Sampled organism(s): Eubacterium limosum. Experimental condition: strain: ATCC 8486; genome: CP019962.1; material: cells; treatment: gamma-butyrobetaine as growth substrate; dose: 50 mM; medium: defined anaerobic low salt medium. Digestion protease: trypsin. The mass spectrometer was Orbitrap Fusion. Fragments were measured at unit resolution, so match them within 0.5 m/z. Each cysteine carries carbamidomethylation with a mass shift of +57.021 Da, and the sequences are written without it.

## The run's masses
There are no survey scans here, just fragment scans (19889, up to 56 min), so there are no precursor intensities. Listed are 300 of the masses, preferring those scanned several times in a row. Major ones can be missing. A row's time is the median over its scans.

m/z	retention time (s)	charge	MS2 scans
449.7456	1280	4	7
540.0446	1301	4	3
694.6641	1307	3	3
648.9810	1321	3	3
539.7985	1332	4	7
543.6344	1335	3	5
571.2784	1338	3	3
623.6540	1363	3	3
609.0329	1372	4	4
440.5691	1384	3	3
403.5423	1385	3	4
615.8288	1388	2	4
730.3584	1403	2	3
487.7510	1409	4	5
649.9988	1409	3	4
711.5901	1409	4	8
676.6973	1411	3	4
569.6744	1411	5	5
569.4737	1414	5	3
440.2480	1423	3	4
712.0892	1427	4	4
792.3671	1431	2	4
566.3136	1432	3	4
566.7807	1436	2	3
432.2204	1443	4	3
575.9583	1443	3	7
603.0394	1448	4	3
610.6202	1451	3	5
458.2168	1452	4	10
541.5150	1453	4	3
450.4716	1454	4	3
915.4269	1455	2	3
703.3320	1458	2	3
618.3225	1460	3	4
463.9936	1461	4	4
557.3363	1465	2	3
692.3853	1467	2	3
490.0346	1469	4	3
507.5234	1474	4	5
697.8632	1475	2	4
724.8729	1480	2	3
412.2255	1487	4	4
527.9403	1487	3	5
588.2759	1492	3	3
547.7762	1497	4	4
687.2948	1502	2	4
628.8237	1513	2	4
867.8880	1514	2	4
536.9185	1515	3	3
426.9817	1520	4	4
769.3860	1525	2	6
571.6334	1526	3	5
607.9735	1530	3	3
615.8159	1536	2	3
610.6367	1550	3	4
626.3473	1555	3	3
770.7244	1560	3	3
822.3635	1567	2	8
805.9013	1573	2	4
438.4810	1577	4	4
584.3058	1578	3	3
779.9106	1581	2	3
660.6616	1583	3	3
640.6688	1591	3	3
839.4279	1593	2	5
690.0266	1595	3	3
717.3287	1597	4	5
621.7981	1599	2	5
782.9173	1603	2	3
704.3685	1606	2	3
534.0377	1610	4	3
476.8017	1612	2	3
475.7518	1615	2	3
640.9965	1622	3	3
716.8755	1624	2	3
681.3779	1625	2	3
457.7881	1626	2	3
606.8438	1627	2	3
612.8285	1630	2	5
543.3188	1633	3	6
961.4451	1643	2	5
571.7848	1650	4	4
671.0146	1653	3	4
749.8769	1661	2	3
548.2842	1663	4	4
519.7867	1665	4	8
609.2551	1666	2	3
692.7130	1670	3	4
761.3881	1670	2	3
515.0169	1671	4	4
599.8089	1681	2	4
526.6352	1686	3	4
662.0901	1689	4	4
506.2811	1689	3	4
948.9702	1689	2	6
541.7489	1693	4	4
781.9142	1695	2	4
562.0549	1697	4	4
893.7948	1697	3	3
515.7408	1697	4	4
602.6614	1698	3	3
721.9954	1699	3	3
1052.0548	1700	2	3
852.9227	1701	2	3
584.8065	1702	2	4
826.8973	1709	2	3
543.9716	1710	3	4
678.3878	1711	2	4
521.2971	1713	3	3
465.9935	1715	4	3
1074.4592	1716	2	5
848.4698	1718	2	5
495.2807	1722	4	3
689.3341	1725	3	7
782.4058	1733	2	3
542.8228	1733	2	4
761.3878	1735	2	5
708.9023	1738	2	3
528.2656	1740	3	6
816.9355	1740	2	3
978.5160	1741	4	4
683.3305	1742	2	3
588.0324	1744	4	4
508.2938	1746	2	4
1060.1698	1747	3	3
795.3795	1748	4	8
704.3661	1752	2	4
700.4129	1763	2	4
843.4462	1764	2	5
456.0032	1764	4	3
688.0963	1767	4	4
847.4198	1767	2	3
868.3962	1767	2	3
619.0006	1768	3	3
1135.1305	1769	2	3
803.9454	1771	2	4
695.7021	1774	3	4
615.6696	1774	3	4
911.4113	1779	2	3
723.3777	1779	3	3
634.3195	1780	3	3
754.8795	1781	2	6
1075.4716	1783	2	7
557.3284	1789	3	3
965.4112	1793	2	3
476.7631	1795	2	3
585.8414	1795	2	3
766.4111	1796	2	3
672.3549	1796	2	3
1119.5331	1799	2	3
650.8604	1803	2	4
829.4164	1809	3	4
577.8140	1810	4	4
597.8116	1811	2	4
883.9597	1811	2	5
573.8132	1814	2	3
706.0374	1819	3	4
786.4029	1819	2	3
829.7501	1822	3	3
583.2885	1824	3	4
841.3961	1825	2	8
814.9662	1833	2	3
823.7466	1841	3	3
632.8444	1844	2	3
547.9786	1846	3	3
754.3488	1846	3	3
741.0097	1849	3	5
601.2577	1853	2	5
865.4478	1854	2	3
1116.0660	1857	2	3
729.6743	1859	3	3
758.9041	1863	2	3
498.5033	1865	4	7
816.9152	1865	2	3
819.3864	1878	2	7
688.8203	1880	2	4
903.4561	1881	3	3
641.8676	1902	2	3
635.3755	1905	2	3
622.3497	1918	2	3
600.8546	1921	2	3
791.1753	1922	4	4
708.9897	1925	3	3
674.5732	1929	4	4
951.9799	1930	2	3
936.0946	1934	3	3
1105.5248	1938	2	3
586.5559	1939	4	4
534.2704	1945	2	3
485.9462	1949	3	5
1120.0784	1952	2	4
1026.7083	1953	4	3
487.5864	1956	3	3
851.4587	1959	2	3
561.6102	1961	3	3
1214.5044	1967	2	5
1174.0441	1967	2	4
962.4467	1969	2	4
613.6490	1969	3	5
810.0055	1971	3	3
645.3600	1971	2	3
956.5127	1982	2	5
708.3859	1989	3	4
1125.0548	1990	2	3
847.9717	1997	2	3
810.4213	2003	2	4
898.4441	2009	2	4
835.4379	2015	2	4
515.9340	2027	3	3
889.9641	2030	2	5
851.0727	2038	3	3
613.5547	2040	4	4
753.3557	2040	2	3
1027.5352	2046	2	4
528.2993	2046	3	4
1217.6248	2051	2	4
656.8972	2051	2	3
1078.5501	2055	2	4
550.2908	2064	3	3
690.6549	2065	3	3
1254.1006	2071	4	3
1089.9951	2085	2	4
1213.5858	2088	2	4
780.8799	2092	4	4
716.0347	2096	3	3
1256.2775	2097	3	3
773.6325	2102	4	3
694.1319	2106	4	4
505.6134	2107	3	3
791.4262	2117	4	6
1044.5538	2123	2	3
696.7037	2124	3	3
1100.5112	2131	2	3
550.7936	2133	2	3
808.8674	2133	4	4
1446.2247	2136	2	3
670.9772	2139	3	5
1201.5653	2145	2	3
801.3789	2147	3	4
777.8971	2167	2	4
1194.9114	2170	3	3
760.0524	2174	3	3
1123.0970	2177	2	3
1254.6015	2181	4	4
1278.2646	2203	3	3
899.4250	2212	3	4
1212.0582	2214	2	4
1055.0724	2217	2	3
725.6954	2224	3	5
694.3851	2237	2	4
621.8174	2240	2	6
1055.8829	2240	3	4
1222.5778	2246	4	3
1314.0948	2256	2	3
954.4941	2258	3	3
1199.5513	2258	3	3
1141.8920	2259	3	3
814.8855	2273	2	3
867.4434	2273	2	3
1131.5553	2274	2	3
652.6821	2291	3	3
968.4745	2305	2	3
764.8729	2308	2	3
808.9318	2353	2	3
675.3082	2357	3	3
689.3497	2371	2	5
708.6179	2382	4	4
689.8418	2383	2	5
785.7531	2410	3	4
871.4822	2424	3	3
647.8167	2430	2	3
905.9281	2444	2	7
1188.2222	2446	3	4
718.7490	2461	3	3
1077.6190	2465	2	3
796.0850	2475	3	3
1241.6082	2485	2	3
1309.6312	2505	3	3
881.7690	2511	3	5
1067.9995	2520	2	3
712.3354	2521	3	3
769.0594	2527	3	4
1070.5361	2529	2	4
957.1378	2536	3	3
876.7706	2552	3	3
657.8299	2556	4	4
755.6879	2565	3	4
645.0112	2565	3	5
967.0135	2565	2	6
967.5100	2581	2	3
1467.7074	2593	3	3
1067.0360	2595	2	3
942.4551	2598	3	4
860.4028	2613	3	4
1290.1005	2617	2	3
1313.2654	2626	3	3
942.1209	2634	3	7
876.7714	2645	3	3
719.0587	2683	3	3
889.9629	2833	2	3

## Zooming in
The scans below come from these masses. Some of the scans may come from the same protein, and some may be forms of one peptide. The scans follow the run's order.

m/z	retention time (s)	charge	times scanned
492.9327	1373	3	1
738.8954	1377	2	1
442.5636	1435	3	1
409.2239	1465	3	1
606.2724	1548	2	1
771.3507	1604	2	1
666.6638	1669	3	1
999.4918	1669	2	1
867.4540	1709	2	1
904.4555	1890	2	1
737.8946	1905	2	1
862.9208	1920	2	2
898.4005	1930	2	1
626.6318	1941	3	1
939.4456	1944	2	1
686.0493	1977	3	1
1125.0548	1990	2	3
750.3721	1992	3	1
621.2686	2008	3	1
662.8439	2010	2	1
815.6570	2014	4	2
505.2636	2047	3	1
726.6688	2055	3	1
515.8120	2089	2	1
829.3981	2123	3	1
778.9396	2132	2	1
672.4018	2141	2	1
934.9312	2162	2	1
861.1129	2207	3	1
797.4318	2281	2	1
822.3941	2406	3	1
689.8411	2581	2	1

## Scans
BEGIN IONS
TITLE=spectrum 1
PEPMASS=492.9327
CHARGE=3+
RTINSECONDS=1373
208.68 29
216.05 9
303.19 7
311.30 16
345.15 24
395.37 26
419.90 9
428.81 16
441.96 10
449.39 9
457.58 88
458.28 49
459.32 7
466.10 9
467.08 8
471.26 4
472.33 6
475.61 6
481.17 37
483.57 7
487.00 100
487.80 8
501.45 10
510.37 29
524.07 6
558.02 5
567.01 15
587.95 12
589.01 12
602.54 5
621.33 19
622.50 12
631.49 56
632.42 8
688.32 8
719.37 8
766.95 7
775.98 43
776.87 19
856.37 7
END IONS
ID: NTSQKEPAYIAVR (0.99)
Protein: Uncharacterized protein (B2M23_09160, A0AAC9QU81)
What each peak is: b2 = 216.05, b3 = 303.19, y5++ = 311.30, y3 = 345.15, y7++ = 395.37, b8-H2O++ = 419.90, b8++ = 428.81, y4 = 458.28, y4 M+1 = 459.32, prec-H2O+++ = 487.00, b9-H2O++ = 501.45, b9++ = 510.37, y9++ = 524.07, b10++ = 567.01, y10++ = 587.95, b11++ = 602.54, y5 = 621.33, y11++ = 631.49, b6 = 688.32, b8 = 856.37

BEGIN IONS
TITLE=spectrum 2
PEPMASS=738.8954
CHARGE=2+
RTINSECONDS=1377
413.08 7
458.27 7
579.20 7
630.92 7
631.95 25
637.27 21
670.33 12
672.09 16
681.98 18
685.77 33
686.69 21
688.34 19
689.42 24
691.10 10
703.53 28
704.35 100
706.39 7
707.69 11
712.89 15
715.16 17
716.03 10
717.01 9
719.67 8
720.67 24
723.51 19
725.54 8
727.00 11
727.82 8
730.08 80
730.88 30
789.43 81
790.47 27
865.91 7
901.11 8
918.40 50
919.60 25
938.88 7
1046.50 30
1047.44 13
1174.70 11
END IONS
ID: NTSQKEPAYIAVR (0.99)
Protein: Uncharacterized protein (B2M23_09160, A0AAC9QU81)
What each peak is: b4-H2O = 413.08, y4 = 458.27, b6-H2O = 670.33, y12++ = 681.98, b6 = 688.34, prec-H2O++ = 730.08, y7 = 789.43, y7 M+1 = 790.47, y8 = 918.40, y8 M+1 = 919.60, y9 = 1046.50, y9 M+1 = 1047.44, y10 = 1174.70

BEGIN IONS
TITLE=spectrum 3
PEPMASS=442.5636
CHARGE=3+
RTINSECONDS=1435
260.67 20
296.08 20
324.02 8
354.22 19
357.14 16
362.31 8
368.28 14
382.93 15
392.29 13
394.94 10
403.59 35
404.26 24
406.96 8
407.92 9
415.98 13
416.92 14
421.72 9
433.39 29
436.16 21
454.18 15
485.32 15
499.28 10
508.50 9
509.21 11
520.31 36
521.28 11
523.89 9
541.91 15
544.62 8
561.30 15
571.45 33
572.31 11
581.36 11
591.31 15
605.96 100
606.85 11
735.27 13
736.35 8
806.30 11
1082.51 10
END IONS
ID: KQEEGYAYIKP (0.99)
Protein: DsrE/DsrF-like family protein (B2M23_10495, A0AAC9W3I8)
What each peak is: y4++ = 260.67, y5++ = 296.08, y3 = 357.14, b6++ = 368.28, b7++ = 403.59, b8++ = 485.32, y4 = 520.31, y4 M+1 = 521.28, b9++ = 541.91, y5 = 591.31, b10++ = 605.96, b6 = 735.27, b6 M+1 = 736.35, b7 = 806.30, b9 = 1082.51

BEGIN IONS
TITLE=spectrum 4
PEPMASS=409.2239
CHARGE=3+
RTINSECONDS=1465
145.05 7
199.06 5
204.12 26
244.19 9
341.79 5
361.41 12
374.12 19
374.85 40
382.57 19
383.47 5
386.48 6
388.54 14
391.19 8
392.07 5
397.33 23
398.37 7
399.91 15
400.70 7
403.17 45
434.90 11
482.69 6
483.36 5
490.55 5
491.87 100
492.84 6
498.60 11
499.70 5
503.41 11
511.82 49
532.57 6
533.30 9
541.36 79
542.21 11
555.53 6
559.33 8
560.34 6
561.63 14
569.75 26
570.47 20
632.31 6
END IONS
ID: SGVNSVHILDGK (0.99)
Protein: Acetylglutamate kinase (argB, A0AAC9W4K4)
What each peak is: b2 = 145.05, y2 = 204.12, b3 = 244.19, y10+++ = 361.41, y7++ = 391.19, prec-H2O+++ = 403.17, y8++ = 434.90, y9++ = 491.87, b10++ = 511.82, y10++ = 541.36, y11++ = 569.75

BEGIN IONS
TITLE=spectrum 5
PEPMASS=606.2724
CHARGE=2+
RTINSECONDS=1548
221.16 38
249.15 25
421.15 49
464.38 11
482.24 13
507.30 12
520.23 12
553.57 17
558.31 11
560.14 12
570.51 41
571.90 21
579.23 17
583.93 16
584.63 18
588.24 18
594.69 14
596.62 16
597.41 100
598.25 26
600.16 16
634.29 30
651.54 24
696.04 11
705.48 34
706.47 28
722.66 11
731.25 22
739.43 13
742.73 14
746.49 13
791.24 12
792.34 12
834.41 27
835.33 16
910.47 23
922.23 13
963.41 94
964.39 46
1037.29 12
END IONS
ID: TFEEANVMDR (0.99)
Protein: V-type ATP synthase beta chain (atpB, A0AAC9QXH6)
What each peak is: a2 = 221.16, b2 = 249.15, y3 = 421.15, y8++ = 482.24, b4 = 507.30, y4 = 520.23, prec-H2O++ = 597.41, y5 = 634.29, y6 = 705.48, b7 = 791.24, y7 = 834.41, y7 M+1 = 835.33, y8 = 963.41, y8 M+1 = 964.39, b9 = 1037.29

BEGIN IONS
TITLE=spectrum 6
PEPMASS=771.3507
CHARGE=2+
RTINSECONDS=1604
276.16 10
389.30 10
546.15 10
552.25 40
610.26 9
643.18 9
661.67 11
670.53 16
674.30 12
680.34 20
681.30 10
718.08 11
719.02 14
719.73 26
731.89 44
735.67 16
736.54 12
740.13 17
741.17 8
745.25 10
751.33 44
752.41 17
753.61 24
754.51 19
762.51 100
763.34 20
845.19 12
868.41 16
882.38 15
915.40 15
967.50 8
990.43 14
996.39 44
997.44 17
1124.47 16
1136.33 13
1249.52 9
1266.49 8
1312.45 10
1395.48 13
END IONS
ID: SDNTQNMAQYIEK (0.99)
Protein: Acetylglutamate kinase (argB, A0AAC9W4K4)
What each peak is: y2 = 276.16, y3 = 389.30, b5 = 546.15, y4 = 552.25, b6-NH3 = 643.18, y11++ = 670.53, y5 = 680.34, y5 M+1 = 681.30, y6 = 751.33, y6 M+1 = 752.41, prec-H2O++ = 762.51, b8-NH3 = 845.19, y7 = 882.38, b9 = 990.43, y8 = 996.39, y8 M+1 = 997.44, y9 = 1124.47, b10-NH3 = 1136.33, b11-NH3 = 1249.52, b11 = 1266.49, b12 = 1395.48

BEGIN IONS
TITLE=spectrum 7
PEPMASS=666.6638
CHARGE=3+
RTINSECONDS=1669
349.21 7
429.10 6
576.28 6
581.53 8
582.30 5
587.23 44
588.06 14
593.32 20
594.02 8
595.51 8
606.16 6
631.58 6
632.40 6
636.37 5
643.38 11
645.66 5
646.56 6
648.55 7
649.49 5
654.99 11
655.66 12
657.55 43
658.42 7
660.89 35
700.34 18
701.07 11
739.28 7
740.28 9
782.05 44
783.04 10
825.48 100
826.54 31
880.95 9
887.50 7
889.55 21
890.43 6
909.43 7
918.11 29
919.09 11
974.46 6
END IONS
ID: YGQSYNINADHVAYAIAK (0.99)
Protein: Acetylglutamate kinase (argB, A0AAC9W4K4)
What each peak is: b3 = 349.21, y11++ = 587.23, y16+++ = 593.32, b11++ = 632.40, y6 = 636.37, y12++ = 643.38, prec-H2O+++ = 660.89, y13++ = 700.34, y14++ = 782.05, y15++ = 825.48, y16++ = 889.55, y17++ = 918.11

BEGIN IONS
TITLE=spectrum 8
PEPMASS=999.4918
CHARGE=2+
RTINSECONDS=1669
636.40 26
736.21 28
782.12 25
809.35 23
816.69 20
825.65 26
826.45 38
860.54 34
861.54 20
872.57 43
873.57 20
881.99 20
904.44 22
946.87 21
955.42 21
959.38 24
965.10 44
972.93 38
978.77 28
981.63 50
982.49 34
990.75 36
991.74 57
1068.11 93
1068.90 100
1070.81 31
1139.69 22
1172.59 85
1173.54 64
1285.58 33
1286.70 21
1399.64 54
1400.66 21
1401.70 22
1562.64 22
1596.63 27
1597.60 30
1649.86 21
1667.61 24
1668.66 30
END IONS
ID: YGQSYNINADHVAYAIAK (0.99)
Protein: Acetylglutamate kinase (argB, A0AAC9W4K4)
What each peak is: y6 = 636.40, y14++ = 782.12, b7-NH3 = 809.35, y15-H2O++ = 816.69, y15++ or b15-H2O++ = 825.65, b7 = 826.45, y8 = 872.57, y8 M+1 = 873.57, prec-H2O++ = 990.75, y11 = 1172.59, y11 M+1 = 1173.54, y12 = 1285.58, y12 M+1 = 1286.70, y13 = 1399.64, y13 M+1 = 1400.66, y14 = 1562.64, b14 = 1596.63, b14 M+1 = 1597.60, y15 = 1649.86, b15 = 1667.61, b15 M+1 = 1668.66

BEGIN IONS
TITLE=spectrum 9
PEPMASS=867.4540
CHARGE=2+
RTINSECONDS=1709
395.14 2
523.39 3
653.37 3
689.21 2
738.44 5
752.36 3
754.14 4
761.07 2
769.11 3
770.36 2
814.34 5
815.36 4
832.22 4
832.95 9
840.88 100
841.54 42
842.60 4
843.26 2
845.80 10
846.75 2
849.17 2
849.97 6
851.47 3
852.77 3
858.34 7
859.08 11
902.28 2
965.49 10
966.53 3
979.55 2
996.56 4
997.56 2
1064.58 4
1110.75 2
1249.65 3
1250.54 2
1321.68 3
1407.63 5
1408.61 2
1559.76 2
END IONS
ID: NLVSANAVNLNTQGYR (0.99)
Protein: Flavodoxin family protein (PTZ04_07980, A0ABT5UMN2)
What each peak is: y3 = 395.14, y4 = 523.39, b7-NH3 = 653.37, y6 = 738.44, b8-NH3 = 752.36, y14++ = 754.14, y7 = 851.47, y8 = 965.49, y8 M+1 = 966.53, b10-NH3 = 979.55, b10 = 996.56, b10 M+1 = 997.56, y9 = 1064.58, b11 = 1110.75, y11 = 1249.65, y11 M+1 = 1250.54, b13-H2O = 1321.68, y13 = 1407.63, y13 M+1 = 1408.61, b15 = 1559.76

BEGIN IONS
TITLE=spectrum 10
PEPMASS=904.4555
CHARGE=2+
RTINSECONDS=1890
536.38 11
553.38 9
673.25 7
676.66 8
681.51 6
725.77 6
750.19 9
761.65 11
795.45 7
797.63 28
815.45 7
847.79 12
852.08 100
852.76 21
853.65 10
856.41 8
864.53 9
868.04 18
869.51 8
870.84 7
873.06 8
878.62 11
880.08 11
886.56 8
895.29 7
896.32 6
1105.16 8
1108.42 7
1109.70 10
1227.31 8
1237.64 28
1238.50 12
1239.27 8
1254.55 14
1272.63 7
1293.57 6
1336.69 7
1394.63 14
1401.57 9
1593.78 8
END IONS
ID: TIAEGVEDTEQVEFLK (0.99)
Protein: EAL domain-containing protein (PTZ04_15785, A0ABT5URZ9)
What each peak is: y4 = 536.38, b6-H2O = 553.38, y14++ = 797.63, b8 = 815.45, y9 = 1108.42, y10 = 1237.64, y10 M+1 = 1238.50, b12-H2O = 1254.55, b12 = 1272.63, y11 = 1336.69, b13 = 1401.57, y14 = 1593.78

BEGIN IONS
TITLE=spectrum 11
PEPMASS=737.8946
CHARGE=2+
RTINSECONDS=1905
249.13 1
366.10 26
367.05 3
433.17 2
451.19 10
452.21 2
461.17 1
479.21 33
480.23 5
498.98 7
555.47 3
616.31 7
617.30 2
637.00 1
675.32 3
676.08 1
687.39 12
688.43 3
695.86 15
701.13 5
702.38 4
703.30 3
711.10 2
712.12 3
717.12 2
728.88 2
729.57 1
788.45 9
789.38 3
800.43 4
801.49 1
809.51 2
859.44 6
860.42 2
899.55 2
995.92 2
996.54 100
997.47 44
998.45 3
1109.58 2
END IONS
ID: SDYIPVIAPIGSDK (0.99)
Protein: Acetylglutamate kinase (argB, A0AAC9W4K4)
What each peak is: b3 = 366.10, b3 M+1 = 367.05, a4 = 451.19, b4-H2O = 461.17, b4 = 479.21, b4 M+1 = 480.23, y10++ = 498.98, y11++ = 555.47, y6 = 616.31, y6 M+1 = 617.30, b6 = 675.32, y7 = 687.39, y7 M+1 = 688.43, b7 = 788.45, b7 M+1 = 789.38, y8 = 800.43, y8 M+1 = 801.49, b8 = 859.44, b8 M+1 = 860.42, y10 = 996.54, y10 M+1 = 997.47

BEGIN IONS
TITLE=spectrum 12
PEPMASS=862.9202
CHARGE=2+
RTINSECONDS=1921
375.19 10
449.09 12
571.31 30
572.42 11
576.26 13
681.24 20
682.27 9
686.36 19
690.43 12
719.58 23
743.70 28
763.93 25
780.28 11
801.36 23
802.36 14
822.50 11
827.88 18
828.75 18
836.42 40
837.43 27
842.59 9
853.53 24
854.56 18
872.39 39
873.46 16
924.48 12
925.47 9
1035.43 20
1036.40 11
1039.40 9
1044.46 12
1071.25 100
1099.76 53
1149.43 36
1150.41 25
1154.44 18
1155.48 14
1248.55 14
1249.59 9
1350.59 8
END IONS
ID: VVMFVNYADDPVAER (0.99)
Protein: V-type ATP synthase beta chain (atpB, A0AAC9QXH6)
What each peak is: y3 = 375.19, y5 = 571.31, y5 M+1 = 572.42, b5 = 576.26, y6 = 686.36, b6 = 690.43, y13++ = 763.93, y7 = 801.36, y7 M+1 = 802.36, b7-NH3 = 836.42, b7-NH3 M+1 = 837.43, b7 = 853.53, y8 = 872.39, y8 M+1 = 873.46, b8 = 924.48, b8 M+1 = 925.47, y9 = 1035.43, y9 M+1 = 1036.40, b9 = 1039.40, y10 = 1149.43, y10 M+1 = 1150.41, b10 = 1154.44, b10 M+1 = 1155.48, y11 = 1248.55, y11 M+1 = 1249.59, b12 = 1350.59

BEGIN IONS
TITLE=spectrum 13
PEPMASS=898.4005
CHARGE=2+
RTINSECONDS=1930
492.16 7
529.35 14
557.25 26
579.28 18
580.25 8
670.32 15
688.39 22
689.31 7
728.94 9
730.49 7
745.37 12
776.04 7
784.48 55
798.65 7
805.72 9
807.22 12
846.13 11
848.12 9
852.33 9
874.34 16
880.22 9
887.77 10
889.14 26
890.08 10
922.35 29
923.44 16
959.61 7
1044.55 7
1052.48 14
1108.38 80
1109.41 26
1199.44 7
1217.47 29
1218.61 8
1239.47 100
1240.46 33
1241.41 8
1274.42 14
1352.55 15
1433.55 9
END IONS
ID: DLSQIMGEDDLSETDK (0.99)
Protein: V-type ATP synthase beta chain (atpB, A0AAC9QXH6)
What each peak is: y4 = 492.16, a5 = 529.35, b5 = 557.25, y5 = 579.28, y5 M+1 = 580.25, b6-H2O = 670.32, b6 = 688.39, b6 M+1 = 689.31, b7 = 745.37, y14++ = 784.48, y7 = 807.22, b8 = 874.34, y8 = 922.35, y8 M+1 = 923.44, y10 = 1108.38, y10 M+1 = 1109.41, b11-H2O = 1199.44, b11 = 1217.47, b11 M+1 = 1218.61, y11 = 1239.47, y11 M+1 = 1240.46, y12 = 1352.55, b13 = 1433.55

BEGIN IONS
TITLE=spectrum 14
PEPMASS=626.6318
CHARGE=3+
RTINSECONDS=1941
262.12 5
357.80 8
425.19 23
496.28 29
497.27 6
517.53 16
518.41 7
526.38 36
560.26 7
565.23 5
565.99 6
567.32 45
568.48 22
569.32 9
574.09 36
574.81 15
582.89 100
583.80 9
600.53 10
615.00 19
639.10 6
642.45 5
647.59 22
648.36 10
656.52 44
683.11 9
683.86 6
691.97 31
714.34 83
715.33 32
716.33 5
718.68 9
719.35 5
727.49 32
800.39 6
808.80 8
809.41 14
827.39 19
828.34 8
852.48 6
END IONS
ID: EDHQDLANQLFAAYSR (0.99)
Protein: V-type ATP synthase beta chain (atpB, A0AAC9QXH6)
What each peak is: y2 = 262.12, y6++ = 357.80, y3 = 425.19, y4 = 496.28, y4 M+1 = 497.27, b9++ = 526.38, y5 = 567.32, y5 M+1 = 568.48, b10++ = 582.89, b11++ = 656.52, b12++ = 691.97, y6 = 714.34, y6 M+1 = 715.33, b13++ = 727.49, y7 = 827.39, y7 M+1 = 828.34, b15++ = 852.48

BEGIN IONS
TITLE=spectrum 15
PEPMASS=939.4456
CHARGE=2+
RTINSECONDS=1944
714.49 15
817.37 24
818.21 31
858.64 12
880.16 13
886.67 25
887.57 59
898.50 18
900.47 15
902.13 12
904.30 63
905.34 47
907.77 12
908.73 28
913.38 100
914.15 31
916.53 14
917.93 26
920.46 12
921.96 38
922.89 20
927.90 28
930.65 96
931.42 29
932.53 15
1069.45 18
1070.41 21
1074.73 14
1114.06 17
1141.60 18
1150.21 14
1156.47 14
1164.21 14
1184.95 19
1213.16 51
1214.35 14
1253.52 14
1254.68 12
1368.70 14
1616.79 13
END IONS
ID: EDHQDLANQLFAAYSR (0.90)
Protein: V-type ATP synthase beta chain (atpB, A0AAC9QXH6)
What each peak is: y6 = 714.49, y14++ = 817.37, prec-H2O++ = 930.65, y9 = 1069.45, y11 = 1253.52, y11 M+1 = 1254.68, y12 = 1368.70, b14 or y14-NH3 = 1616.79

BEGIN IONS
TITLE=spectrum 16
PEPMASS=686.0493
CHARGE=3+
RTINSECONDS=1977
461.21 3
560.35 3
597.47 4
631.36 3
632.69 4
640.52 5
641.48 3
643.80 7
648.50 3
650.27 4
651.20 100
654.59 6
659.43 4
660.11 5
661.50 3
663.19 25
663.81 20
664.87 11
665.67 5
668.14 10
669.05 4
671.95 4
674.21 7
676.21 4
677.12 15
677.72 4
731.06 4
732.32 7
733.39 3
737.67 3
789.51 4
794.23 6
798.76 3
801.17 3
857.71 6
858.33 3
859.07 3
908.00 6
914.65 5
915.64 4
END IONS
ID: EIVQLLEDRDITAVGISGK (0.90)
Protein: Acetylglutamate kinase (argB, A0AAC9W4K4)
What each peak is: y5 = 461.21, y6 = 560.35, y7 = 631.36, b11++ = 663.19, y8 = 732.32, y8 M+1 = 733.39

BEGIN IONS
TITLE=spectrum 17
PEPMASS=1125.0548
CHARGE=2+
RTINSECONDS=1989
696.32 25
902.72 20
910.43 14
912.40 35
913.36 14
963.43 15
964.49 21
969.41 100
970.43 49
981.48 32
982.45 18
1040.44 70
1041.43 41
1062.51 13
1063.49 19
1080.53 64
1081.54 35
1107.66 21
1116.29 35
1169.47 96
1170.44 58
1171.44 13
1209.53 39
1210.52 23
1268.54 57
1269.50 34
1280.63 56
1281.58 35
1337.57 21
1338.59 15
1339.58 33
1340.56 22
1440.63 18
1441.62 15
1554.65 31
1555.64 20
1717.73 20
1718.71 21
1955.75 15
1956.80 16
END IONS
ID: AVVYVYNTAVEAGSETSDVFK (0.99)
Protein: Uncharacterized protein (B2M23_09160, A0AAC9QU81)
What each peak is: y6 = 696.32, b8 = 910.43, y8 = 912.40, y8 M+1 = 913.36, b9-H2O = 963.43, b9-NH3 = 964.49, y9 = 969.41, y9 M+1 = 970.43, b9 = 981.48, b9 M+1 = 982.45, y10 = 1040.44, y10 M+1 = 1041.43, b10-H2O = 1062.51, b10-NH3 = 1063.49, b10 = 1080.53, b10 M+1 = 1081.54, prec-H2O++ = 1116.29, y11 = 1169.47, y11 M+1 = 1170.44, b11 = 1209.53, b11 M+1 = 1210.52, y12 = 1268.54, y12 M+1 = 1269.50, b12 = 1280.63, b12 M+1 = 1281.58, b13 = 1337.57, b13 M+1 = 1338.59, y13 = 1339.58, y13 M+1 = 1340.56, y14 = 1440.63, y14 M+1 = 1441.62, y15 = 1554.65, y15 M+1 = 1555.64, y16 = 1717.73, y16 M+1 = 1718.71, b19 = 1955.75, b19 M+1 = 1956.80

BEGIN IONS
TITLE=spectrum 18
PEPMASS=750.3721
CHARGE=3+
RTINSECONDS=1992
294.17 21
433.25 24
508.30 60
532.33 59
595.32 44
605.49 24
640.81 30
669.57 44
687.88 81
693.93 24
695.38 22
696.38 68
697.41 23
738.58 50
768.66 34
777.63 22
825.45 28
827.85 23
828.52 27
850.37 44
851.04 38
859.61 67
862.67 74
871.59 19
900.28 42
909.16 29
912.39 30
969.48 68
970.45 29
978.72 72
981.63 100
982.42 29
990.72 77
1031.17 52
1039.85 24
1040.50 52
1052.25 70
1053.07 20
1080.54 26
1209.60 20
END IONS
Same neutral mass as scan 17, in a different charge state and at about the same time. The peaks in common include that scan's b11, y6, y8, y9 and y10.
ID: AVVYVYNTAVEAGSETSDVFK (0.99)
Protein: Uncharacterized protein (B2M23_09160, A0AAC9QU81)
What each peak is: y2 = 294.17, b4 = 433.25, y4 = 508.30, b5 = 532.33, y5 = 595.32, b11++ = 605.49, b12++ = 640.81, b13++ = 669.57, b6 = 695.38, y6 = 696.38, y6 M+1 = 697.41, b15++ = 777.63, y7 = 825.45, b16++ = 827.85, y16++ = 859.61, b17-H2O++ = 862.67, b17++ = 871.59, y17++ = 909.16, y8 = 912.39, y9 = 969.48, y9 M+1 = 970.45, b19++ = 978.72, b9 or y18-H2O++ = 981.63, y18++ = 990.72, y19++ = 1039.85, y10 = 1040.50, b20++ = 1052.25, b10 or y20-H2O++ = 1080.54, b11 = 1209.60

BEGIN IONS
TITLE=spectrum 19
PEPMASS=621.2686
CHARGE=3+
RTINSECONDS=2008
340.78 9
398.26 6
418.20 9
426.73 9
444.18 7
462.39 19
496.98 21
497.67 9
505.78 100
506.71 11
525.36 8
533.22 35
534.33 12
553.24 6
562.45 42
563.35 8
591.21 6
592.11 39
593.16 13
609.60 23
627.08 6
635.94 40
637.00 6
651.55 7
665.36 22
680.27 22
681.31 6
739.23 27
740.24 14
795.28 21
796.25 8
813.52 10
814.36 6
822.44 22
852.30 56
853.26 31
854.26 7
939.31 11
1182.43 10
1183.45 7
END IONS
ID: AFEDEFLSQDFDENR (0.99)
Protein: V-type ATP synthase beta chain (atpB, A0AAC9QXH6)
What each peak is: y5++ = 340.78, y6++ = 398.26, y3 = 418.20, b7++ = 426.73, y7++ = 462.39, y8++ = 505.78, b9-H2O++ = 525.36, y4 = 533.22, y9-H2O++ = 553.24, y9++ = 562.45, b5 or b10++ = 592.11, y10++ = 635.94, b11++ = 665.36, y5 = 680.27, y5 M+1 = 681.31, b6 = 739.23, b6 M+1 = 740.24, y6 = 795.28, y6 M+1 = 796.25, y13-H2O++ = 813.52, y13++ = 822.44, b7 = 852.30, b7 M+1 = 853.26, b8 = 939.31, b10 = 1182.43, b10 M+1 = 1183.45

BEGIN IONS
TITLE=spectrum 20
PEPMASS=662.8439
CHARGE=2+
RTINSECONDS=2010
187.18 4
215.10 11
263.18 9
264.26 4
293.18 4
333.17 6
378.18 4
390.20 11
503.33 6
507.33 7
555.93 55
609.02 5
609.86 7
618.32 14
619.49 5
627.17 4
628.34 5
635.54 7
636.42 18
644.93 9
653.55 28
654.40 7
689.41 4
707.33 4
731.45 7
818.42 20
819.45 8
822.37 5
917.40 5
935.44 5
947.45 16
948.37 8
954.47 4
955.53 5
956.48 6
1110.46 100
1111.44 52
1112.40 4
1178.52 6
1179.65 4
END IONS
ID: TIYESLDLGWK (0.99)
Protein: V-type ATP synthase beta chain (atpB, A0AAC9QXH6)
What each peak is: a2 = 187.18, b2 = 215.10, y2 = 333.17, b3 = 378.18, y3 = 390.20, y4 = 503.33, b4 = 507.33, y9++ = 555.93, y5 = 618.32, y5 M+1 = 619.49, prec-H2O++ = 653.55, b6-H2O = 689.41, b6 = 707.33, y6 = 731.45, y7 = 818.42, y7 M+1 = 819.45, b7 = 822.37, b8-H2O = 917.40, b8 = 935.44, y8 = 947.45, y8 M+1 = 948.37, y9 = 1110.46, y9 M+1 = 1111.44, b10 = 1178.52, b10 M+1 = 1179.65

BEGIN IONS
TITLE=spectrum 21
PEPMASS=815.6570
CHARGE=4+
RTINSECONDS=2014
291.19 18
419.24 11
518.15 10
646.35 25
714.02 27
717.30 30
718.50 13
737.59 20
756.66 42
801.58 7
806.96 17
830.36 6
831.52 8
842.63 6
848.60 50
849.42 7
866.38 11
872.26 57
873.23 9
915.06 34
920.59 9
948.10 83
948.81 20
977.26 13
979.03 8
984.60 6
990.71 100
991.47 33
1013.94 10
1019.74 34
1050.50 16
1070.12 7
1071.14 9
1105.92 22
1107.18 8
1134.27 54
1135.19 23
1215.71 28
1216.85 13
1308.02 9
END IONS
ID: SVNVHDNANAADIKDFQIDAAGYLAQVQSGK (0.90)
Protein: Uncharacterized protein (B2M23_09160, A0AAC9QU81)
What each peak is: y3 = 291.19, y4 = 419.24, y5 = 518.15, y6 = 646.35, b20+++ = 714.02, y7 = 717.30, y7 M+1 = 718.50, b21+++ = 737.59, b22+++ = 756.66, y8 = 830.36, y16++ = 848.60, b25+++ = 872.26, b26+++ = 915.06, b17++ = 920.59, b27+++ = 948.10, b18++ = 977.26, b28+++ = 990.71, b29+++ = 1019.74, y10 = 1050.50, b20++ = 1070.12, b21++ = 1105.92, b22++ = 1134.27, b23++ = 1215.71, b25++ = 1308.02

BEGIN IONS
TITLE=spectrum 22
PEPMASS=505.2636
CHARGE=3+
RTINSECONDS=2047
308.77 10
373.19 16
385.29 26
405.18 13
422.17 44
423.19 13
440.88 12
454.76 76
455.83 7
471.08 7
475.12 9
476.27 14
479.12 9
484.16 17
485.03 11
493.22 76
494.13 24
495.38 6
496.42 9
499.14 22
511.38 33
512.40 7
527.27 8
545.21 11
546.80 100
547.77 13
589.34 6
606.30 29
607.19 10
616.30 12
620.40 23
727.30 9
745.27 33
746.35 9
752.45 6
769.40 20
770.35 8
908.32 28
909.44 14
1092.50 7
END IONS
ID: CALTVAEYLAFQK (0.99)
Protein: V-type ATP synthase beta chain (atpB, A0AAC9QXH6)
What each peak is: b6++ = 308.77, b7++ = 373.19, y6++ = 385.29, y3-NH3 = 405.18, y3 = 422.17, y3 M+1 = 423.19, y7-H2O++ = 440.88, b8++ = 454.76, y4-H2O = 475.12, y8-H2O++ or y4-NH3 = 476.27, y4 = 493.22, y4 M+1 = 494.13, b9++ = 511.38, b5-H2O = 527.27, b5 = 545.21, b10++ = 546.80, y5-NH3 = 589.34, y5 = 606.30, y5 M+1 = 607.19, b6 = 616.30, b11++ = 620.40, b7-H2O = 727.30, b7 = 745.27, b7 M+1 = 746.35, y6-NH3 = 752.45, y6 = 769.40, y6 M+1 = 770.35, b8 = 908.32, b8 M+1 = 909.44, b10 = 1092.50

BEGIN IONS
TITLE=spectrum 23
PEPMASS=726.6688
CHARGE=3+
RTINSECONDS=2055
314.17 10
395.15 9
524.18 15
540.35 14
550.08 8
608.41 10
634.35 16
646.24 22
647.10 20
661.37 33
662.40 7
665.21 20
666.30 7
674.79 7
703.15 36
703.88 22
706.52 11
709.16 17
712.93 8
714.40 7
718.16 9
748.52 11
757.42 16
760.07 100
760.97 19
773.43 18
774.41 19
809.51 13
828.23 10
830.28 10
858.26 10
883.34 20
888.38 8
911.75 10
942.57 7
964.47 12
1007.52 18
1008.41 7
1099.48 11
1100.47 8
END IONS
ID: MTVIGYGEDISEEETETFK (0.90)
Protein: Flavodoxin family protein (PTZ04_07980, A0ABT5UMN2)
What each peak is: b3-H2O = 314.17, y3 = 395.15, y4 = 524.18, b10++ = 540.35, y9++ = 550.08, b6 = 665.21, b6 M+1 = 666.30, b13-H2O++ = 703.88, b13++ = 712.93, y13++ = 757.42, b15++ = 828.23, y7 = 883.34, y17-H2O++ = 964.47, b18-H2O++ = 1007.52, y9 = 1099.48, y9 M+1 = 1100.47

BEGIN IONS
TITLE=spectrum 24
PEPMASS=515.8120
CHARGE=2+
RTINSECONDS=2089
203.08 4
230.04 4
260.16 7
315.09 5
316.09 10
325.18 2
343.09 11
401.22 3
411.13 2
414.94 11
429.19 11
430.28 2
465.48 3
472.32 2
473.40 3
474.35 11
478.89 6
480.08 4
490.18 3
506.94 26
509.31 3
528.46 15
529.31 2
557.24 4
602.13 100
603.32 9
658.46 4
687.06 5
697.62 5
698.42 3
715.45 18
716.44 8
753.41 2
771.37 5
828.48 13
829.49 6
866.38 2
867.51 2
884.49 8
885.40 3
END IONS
ID: SDLLQTLLK (0.99)
Protein: Acetylglutamate kinase (argB, A0AAC9W4K4)
What each peak is: b2 = 203.08, y2 = 260.16, b3 = 316.09, a4 = 401.22, b4-H2O = 411.13, y7++ = 414.94, b4 = 429.19, b4 M+1 = 430.28, y8++ = 472.32, y4 = 474.35, prec-H2O++ = 506.94, b5 = 557.24, y5 = 602.13, y5 M+1 = 603.32, y6 = 715.45, y6 M+1 = 716.44, b7-H2O = 753.41, b7 = 771.37, y7 = 828.48, y7 M+1 = 829.49, b8-H2O = 866.38, b8 = 884.49, b8 M+1 = 885.40

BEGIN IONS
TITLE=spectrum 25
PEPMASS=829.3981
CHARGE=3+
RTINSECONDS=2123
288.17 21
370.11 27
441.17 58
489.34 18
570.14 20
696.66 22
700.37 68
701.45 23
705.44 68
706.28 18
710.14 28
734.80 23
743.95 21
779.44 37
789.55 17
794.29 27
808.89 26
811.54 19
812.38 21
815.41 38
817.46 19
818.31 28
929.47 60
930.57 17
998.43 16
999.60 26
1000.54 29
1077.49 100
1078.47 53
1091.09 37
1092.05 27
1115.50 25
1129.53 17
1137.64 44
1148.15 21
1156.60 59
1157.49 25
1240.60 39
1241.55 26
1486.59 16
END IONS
ID: LVYLTDTDGVYMDANDPDSIIR (0.99)
Protein: Acetylglutamate kinase (argB, A0AAC9W4K4)
What each peak is: y2 = 288.17, b4 = 489.34, y6 = 700.37, y6 M+1 = 701.45, y12++ or b6 = 705.44, b13-H2O++ = 734.80, b13++ = 743.95, b14++ = 779.44, y7 = 815.41, y8 = 929.47, y8 M+1 = 930.57, y18++ = 999.60, y9 = 1000.54, b10 = 1077.49, b10 M+1 = 1078.47, b20-H2O++ = 1091.09, y10 = 1115.50, y20++ = 1137.64, b21++ = 1156.60, b11 = 1240.60, b11 M+1 = 1241.55, b13 = 1486.59

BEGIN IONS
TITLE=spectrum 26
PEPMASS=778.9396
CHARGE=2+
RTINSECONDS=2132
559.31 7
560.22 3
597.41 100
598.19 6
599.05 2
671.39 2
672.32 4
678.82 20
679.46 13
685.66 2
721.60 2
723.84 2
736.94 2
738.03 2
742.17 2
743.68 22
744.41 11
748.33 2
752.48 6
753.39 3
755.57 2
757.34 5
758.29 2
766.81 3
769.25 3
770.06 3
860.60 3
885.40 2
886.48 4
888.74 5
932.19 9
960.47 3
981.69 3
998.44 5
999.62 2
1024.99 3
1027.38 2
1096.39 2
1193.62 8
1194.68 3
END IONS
ID: SIYPPIDVLPSLSR (0.98)
Protein: V-type ATP synthase beta chain (atpB, A0AAC9QXH6)
What each peak is: y5 = 559.31, y5 M+1 = 560.22, y11++ = 597.41, b6 = 671.39, y6 = 672.32, y12++ = 678.82, b8 = 885.40, y8 = 886.48, b9 = 998.44, y11 = 1193.62, y11 M+1 = 1194.68

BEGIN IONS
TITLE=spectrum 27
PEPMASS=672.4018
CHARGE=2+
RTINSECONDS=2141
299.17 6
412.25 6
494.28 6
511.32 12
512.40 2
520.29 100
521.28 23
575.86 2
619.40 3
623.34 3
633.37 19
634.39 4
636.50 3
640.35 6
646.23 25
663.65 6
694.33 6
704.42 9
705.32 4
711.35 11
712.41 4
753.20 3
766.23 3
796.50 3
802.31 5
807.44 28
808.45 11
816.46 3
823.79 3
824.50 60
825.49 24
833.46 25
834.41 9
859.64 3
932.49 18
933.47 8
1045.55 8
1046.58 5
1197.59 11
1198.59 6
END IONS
ID: ANILVEALPYIK (0.99)
Protein: Acetylglutamate kinase (argB, A0AAC9W4K4)
What each peak is: b3 = 299.17, b4 = 412.25, b5-NH3 = 494.28, b5 = 511.32, b5 M+1 = 512.40, y4 = 520.29, y4 M+1 = 521.28, b6-NH3 = 623.34, y5 = 633.37, y5 M+1 = 634.39, b6 = 640.35, b7-NH3 = 694.33, y6 = 704.42, y6 M+1 = 705.32, b7 = 711.35, b7 M+1 = 712.41, a8 = 796.50, b8-NH3 = 807.44, b8-NH3 M+1 = 808.45, y7-NH3 = 816.46, b8 = 824.50, b8 M+1 = 825.49, y7 = 833.46, y7 M+1 = 834.41, y8 = 932.49, y8 M+1 = 933.47, y9 = 1045.55, y9 M+1 = 1046.58, b11 = 1197.59, b11 M+1 = 1198.59

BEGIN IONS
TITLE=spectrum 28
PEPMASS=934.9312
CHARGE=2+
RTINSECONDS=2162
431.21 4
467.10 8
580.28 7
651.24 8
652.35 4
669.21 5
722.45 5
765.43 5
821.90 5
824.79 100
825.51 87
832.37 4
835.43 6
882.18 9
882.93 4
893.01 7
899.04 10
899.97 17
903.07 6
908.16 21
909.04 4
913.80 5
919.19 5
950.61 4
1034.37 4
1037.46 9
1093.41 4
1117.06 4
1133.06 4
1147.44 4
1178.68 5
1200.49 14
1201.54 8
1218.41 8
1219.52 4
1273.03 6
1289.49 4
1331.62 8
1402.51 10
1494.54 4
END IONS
ID: GYPGYMYSDLAALYER (0.99)
Protein: V-type ATP synthase beta chain (atpB, A0AAC9QXH6)
What each peak is: y3 = 467.10, y4 = 580.28, y5 = 651.24, y5 M+1 = 652.35, b6 = 669.21, y6 = 722.45, y14++ = 824.79, b7 = 832.37, y7 = 835.43, b8 = 919.19, b9 = 1034.37, y9 = 1037.46, b10 = 1147.44, y10 = 1200.49, y10 M+1 = 1201.54, b11 = 1218.41, b11 M+1 = 1219.52, b12 = 1289.49, y11 = 1331.62, b13 = 1402.51, y12 = 1494.54

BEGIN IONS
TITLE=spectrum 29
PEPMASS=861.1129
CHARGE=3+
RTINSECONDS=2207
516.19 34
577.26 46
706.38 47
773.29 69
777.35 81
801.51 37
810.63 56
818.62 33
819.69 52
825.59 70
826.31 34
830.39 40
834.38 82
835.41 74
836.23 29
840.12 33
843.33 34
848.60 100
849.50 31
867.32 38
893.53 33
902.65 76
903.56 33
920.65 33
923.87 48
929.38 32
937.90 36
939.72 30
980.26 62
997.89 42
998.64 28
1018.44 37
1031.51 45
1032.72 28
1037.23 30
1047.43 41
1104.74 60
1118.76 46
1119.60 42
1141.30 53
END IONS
ID: not identified

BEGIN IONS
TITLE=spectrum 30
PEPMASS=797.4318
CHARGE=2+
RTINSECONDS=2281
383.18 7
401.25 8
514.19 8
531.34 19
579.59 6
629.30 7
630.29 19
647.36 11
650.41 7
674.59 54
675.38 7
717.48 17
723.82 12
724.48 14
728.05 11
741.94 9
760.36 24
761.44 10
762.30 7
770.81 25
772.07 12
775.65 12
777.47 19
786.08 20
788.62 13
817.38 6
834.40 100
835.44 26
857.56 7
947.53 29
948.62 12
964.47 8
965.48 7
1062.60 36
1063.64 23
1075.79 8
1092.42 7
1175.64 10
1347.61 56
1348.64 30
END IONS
ID: FVN[Deamidated]GLDIGFVGDIVK (0.95)
Protein: Acetylglutamate kinase (argB, A0AAC9W4K4)
What each peak is: b4-H2O = 401.25, b5-H2O = 514.19, y5 = 531.34, b6-H2O = 629.30, b6-NH3 or y6 = 630.29, b6 = 647.36, y13++ = 674.59, y14++ = 723.82, b7 = 760.36, b7 M+1 = 761.44, y7 = 777.47, prec-H2O++ = 788.62, y8 = 834.40, y8 M+1 = 835.44, y9 = 947.53, y9 M+1 = 948.62, b9 = 964.47, y10 = 1062.60, y10 M+1 = 1063.64, y11 = 1175.64, y13 = 1347.61

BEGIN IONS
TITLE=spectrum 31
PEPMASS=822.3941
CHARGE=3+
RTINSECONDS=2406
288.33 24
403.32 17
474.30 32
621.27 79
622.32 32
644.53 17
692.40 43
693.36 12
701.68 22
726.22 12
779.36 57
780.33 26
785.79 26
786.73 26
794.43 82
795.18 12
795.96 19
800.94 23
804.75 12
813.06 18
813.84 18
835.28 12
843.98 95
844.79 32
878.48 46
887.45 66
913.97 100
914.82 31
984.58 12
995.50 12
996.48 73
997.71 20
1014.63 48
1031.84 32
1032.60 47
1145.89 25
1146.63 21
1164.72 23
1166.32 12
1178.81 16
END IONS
ID: LDISCDGAEGQAALDAVSAFADIR (0.90)
Protein: Uncharacterized protein (B2M23_09160, A0AAC9QU81)
What each peak is: y2 = 288.33, y3 = 403.32, y4 = 474.30, y5 = 621.27, y5 M+1 = 622.32, y6 = 692.40, y6 M+1 = 693.36, b14++ = 701.68, y7 = 779.36, y7 M+1 = 780.33, b16++ = 794.43, b17++ = 843.98, y8 = 878.48, b18++ = 887.45, b19-H2O++ = 913.97, b20++ = 996.48, b21++ = 1031.84, b23++ = 1145.89

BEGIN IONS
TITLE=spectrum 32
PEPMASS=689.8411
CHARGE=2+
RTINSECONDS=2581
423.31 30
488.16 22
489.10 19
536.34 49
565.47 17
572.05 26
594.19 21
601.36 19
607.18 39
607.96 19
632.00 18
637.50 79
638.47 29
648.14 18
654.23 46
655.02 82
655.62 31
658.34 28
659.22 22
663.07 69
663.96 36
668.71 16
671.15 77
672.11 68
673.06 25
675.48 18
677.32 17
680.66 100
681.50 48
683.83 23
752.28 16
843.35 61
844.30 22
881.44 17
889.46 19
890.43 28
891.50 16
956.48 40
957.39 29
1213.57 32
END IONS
ID: not identified

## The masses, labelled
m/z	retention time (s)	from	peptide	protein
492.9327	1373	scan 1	NTSQKEPAYIAVR	Uncharacterized protein (A0AAC9QU81)
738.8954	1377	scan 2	NTSQKEPAYIAVR	Uncharacterized protein (A0AAC9QU81)
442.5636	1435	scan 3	KQEEGYAYIKP	DsrE/DsrF-like family protein (A0AAC9W3I8)
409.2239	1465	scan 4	SGVNSVHILDGK	argB
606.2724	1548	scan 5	TFEEANVMDR	atpB
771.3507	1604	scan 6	SDNTQNMAQYIEK	argB
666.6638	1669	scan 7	YGQSYNINADHVAYAIAK	argB
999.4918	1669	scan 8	YGQSYNINADHVAYAIAK	argB
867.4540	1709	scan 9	NLVSANAVNLNTQGYR	Flavodoxin family protein (A0ABT5UMN2)
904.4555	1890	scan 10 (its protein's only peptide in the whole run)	TIAEGVEDTEQVEFLK	EAL domain-containing protein (A0ABT5URZ9) (rests on one peptide)
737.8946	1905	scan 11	SDYIPVIAPIGSDK	argB
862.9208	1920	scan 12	VVMFVNYADDPVAER	atpB
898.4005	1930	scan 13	DLSQIMGEDDLSETDK	atpB
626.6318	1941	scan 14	EDHQDLANQLFAAYSR	atpB
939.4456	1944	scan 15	EDHQDLANQLFAAYSR	atpB
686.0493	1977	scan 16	EIVQLLEDRDITAVGISGK	argB
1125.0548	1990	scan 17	AVVYVYNTAVEAGSETSDVFK	Uncharacterized protein (A0AAC9QU81)
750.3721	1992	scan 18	AVVYVYNTAVEAGSETSDVFK	Uncharacterized protein (A0AAC9QU81)
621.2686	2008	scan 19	AFEDEFLSQDFDENR	atpB
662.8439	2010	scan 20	TIYESLDLGWK	atpB
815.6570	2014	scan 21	SVNVHDNANAADIKDFQIDAAGYLAQVQSGK	Uncharacterized protein (A0AAC9QU81)
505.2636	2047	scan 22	CALTVAEYLAFQK	atpB
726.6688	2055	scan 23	MTVIGYGEDISEEETETFK	Flavodoxin family protein (A0ABT5UMN2)
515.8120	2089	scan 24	SDLLQTLLK	argB
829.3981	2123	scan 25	LVYLTDTDGVYMDANDPDSIIR	argB
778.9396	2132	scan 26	SIYPPIDVLPSLSR	atpB
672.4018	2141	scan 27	ANILVEALPYIK	argB
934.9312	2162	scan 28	GYPGYMYSDLAALYER	atpB
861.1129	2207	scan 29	unknown	-
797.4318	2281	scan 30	FVN[Deamidated]GLDIGFVGDIVK	argB
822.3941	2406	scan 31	LDISCDGAEGQAALDAVSAFADIR	Uncharacterized protein (A0AAC9QU81)
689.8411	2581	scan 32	unknown	-

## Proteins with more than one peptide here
- Scans 1, 2, 17, 18, 21 and 31: 4 peptides of Uncharacterized protein (B2M23_09160, A0AAC9QU81). These scans cover residues 93-129 and 146-197 of its 211 residues.
- Scans 4, 6, 7, 8, 11, 16, 24, 25, 27 and 30: 9 peptides of Acetylglutamate kinase (argB, A0AAC9W4K4). These scans cover residues 2-26, 114-132, 143-157, 160-200, 207-228 and 261-272 of its 298 residues.
- Scans 5, 12, 13, 14, 15, 19, 20, 22, 26 and 28: 9 peptides of V-type ATP synthase beta chain (atpB, A0AAC9QXH6). These scans cover residues 199-223, 229-241, 274-289, 339-352, 365-380, 386-401 and 409-434 of its 461 residues.
- Scans 9 and 23: 2 peptides of Flavodoxin family protein (PTZ04_07980, A0ABT5UMN2). These scans cover residues 119-153 of its 171 residues.